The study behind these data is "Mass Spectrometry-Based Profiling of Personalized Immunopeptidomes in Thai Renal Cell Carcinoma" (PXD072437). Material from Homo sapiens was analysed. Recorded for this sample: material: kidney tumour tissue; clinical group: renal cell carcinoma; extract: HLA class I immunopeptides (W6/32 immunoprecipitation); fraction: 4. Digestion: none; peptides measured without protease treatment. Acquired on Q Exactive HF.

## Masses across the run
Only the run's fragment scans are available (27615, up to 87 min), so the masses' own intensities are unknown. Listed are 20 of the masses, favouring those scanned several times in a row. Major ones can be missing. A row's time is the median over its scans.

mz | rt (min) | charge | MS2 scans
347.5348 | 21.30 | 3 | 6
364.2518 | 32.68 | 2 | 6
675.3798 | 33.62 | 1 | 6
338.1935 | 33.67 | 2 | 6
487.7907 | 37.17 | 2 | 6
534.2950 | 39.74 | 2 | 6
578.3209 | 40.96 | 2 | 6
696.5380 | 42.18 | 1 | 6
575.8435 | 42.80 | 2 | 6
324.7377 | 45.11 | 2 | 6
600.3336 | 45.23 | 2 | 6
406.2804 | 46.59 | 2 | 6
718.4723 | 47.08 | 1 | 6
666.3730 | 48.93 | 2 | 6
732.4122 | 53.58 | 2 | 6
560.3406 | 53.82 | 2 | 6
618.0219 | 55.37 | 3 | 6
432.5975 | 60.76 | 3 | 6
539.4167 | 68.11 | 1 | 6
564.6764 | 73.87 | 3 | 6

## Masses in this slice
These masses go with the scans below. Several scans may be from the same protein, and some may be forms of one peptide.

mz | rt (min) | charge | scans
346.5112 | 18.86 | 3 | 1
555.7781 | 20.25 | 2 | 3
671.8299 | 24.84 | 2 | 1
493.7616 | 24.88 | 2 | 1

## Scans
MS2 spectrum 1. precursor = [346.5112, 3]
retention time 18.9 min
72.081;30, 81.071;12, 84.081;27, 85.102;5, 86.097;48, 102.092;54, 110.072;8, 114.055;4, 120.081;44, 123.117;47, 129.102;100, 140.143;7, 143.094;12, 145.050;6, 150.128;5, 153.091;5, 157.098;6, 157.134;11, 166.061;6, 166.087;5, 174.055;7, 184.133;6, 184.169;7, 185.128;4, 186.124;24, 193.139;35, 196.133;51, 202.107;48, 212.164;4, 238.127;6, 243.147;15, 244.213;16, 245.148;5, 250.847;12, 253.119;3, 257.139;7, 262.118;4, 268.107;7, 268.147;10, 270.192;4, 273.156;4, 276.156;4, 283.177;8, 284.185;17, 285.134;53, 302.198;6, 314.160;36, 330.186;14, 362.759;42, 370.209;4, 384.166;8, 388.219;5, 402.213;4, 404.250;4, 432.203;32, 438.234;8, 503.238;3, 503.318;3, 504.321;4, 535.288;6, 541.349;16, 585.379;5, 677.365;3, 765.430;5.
Proposed peptide: FHFAPGKSF
Confidence: near certain
Source protein: Endoplasmic reticulum-Golgi intermediate compartment protein 3 (ERGIC3, Q9Y282)
Peak labels: 285.134: b2 | 120.081: immonium F | 432.203: b3 | 84.081: immonium K-NH3 | 268.147: y5++ | 110.072: immonium H | 438.234: y4 | 257.139: a2 | 535.288: y5 | 166.087: y1 | 253.119: y2 | 503.238: b4

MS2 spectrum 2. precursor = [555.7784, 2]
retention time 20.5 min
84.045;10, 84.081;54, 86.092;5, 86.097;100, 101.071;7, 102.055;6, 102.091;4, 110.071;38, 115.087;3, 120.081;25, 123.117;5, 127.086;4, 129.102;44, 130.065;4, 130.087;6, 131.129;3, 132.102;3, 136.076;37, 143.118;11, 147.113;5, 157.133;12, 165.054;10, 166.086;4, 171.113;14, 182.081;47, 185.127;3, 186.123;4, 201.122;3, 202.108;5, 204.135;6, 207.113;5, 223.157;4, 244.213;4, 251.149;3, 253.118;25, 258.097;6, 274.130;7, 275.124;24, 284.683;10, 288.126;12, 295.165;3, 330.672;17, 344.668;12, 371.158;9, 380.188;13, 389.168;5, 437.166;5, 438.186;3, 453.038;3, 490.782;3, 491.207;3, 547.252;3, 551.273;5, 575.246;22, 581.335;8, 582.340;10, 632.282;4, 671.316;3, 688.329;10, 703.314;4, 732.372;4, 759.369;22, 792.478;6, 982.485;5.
Proposed peptide: HHNWIAVAY
Confidence: near certain
Source protein: SH3KBP1-binding protein 1 (SHKBP1, Q8TBC3)
Peak labels: 86.097: immonium L/I | 182.081: y1 | 110.071: immonium H | 136.076: immonium Y | 253.118: y2 | 275.124: b2 | 759.369: b6 | 575.246: b4 | 171.113: internal AV | 380.188: b6++ | 344.668: b5++ | 288.126: b4++ | 157.133: internal IA-CO | 143.118: internal AV-CO | 688.329: b5 | 371.158: b3-H2O | 551.273: internal HNWI | 389.168: b3 | 547.252: a4 | 185.127: internal IA | 438.186: internal HNW

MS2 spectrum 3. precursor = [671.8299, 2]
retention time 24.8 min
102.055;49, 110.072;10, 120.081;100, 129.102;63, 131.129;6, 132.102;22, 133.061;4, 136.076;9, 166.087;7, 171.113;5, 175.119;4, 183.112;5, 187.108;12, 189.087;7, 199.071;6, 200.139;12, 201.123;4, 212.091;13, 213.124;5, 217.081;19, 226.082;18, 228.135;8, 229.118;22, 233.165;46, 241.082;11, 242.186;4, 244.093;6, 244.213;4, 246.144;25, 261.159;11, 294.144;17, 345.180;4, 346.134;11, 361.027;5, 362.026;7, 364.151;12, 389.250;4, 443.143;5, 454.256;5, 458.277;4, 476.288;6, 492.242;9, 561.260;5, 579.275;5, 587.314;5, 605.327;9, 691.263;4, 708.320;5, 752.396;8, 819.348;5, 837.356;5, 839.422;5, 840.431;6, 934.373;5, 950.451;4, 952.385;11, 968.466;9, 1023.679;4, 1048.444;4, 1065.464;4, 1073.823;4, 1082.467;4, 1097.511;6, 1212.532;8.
Proposed peptide: FLKSEFSEENI
Confidence: toss-up
Alternatives: FLKSEFSEENL [toss-up]
The I/L forms fit the peaks equally well.
Source protein: Regulator of G-protein signaling 1 (RGS1, Q08116) (or a close relative)
Peak labels (first sequence): 120.081: immonium F | 102.055: immonium E | 233.165: a2 | 246.144: y2 | 229.118: y2-NH3 | 132.102: y1 | 364.151: internal SEF | 261.159: b2 | 605.327: b5 | 492.242: internal KSEF | 968.466: b8 | 228.135: y2-H2O | 752.396: b6 | 1097.511: b9 | 476.288: b4 | 587.314: b5-H2O | 839.422: b7 | 1065.464: y9-NH3 | 950.451: b8-H2O | 458.277: b4-H2O | 389.250: b3

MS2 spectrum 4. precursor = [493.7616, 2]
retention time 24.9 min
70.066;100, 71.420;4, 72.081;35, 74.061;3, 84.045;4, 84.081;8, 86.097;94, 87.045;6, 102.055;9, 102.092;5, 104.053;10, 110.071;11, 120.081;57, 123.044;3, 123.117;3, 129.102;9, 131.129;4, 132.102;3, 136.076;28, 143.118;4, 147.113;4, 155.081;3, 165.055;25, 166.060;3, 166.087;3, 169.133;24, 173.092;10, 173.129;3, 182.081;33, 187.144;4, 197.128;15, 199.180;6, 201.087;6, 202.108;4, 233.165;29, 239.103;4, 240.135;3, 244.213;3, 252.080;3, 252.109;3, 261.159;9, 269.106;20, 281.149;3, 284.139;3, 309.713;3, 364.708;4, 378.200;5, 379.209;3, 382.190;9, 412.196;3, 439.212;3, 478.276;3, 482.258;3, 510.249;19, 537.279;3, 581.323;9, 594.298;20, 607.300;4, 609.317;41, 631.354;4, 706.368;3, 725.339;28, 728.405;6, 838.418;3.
Proposed peptide: MHLGAVPVY
Confidence: near certain
Source protein: GDP-fucose protein O-fucosyltransferase 4 (FUT11, Q495W5)
Peak labels: 70.066: immonium P | 86.097: immonium L/I | 609.317: b6 | 72.081: immonium V | 182.081: y1 | 136.076: immonium Y | 169.133: internal VP-CO | 269.106: b2 | 510.249: b5 | 197.128: internal VP | 110.071: immonium H | 104.053: immonium M | 382.190: b3 | 581.323: a6 | 378.200: y3 | 439.212: b4 | 379.209: internal HLGA | 281.149: y2 | 706.368: b7

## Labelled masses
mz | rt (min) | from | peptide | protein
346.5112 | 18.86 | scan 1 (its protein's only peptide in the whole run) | FHFAPGKSF | ERGIC3 (rests on one peptide)
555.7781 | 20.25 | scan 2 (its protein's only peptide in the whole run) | HHNWIAVAY | SHKBP1 (rests on one peptide)
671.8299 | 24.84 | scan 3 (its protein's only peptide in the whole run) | FLKSEFSEENI (I or L uncertain) | RGS1 (or a close relative) (rests on one peptide)
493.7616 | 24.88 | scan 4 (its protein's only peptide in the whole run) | MHLGAVPVY | FUT11 (rests on one peptide)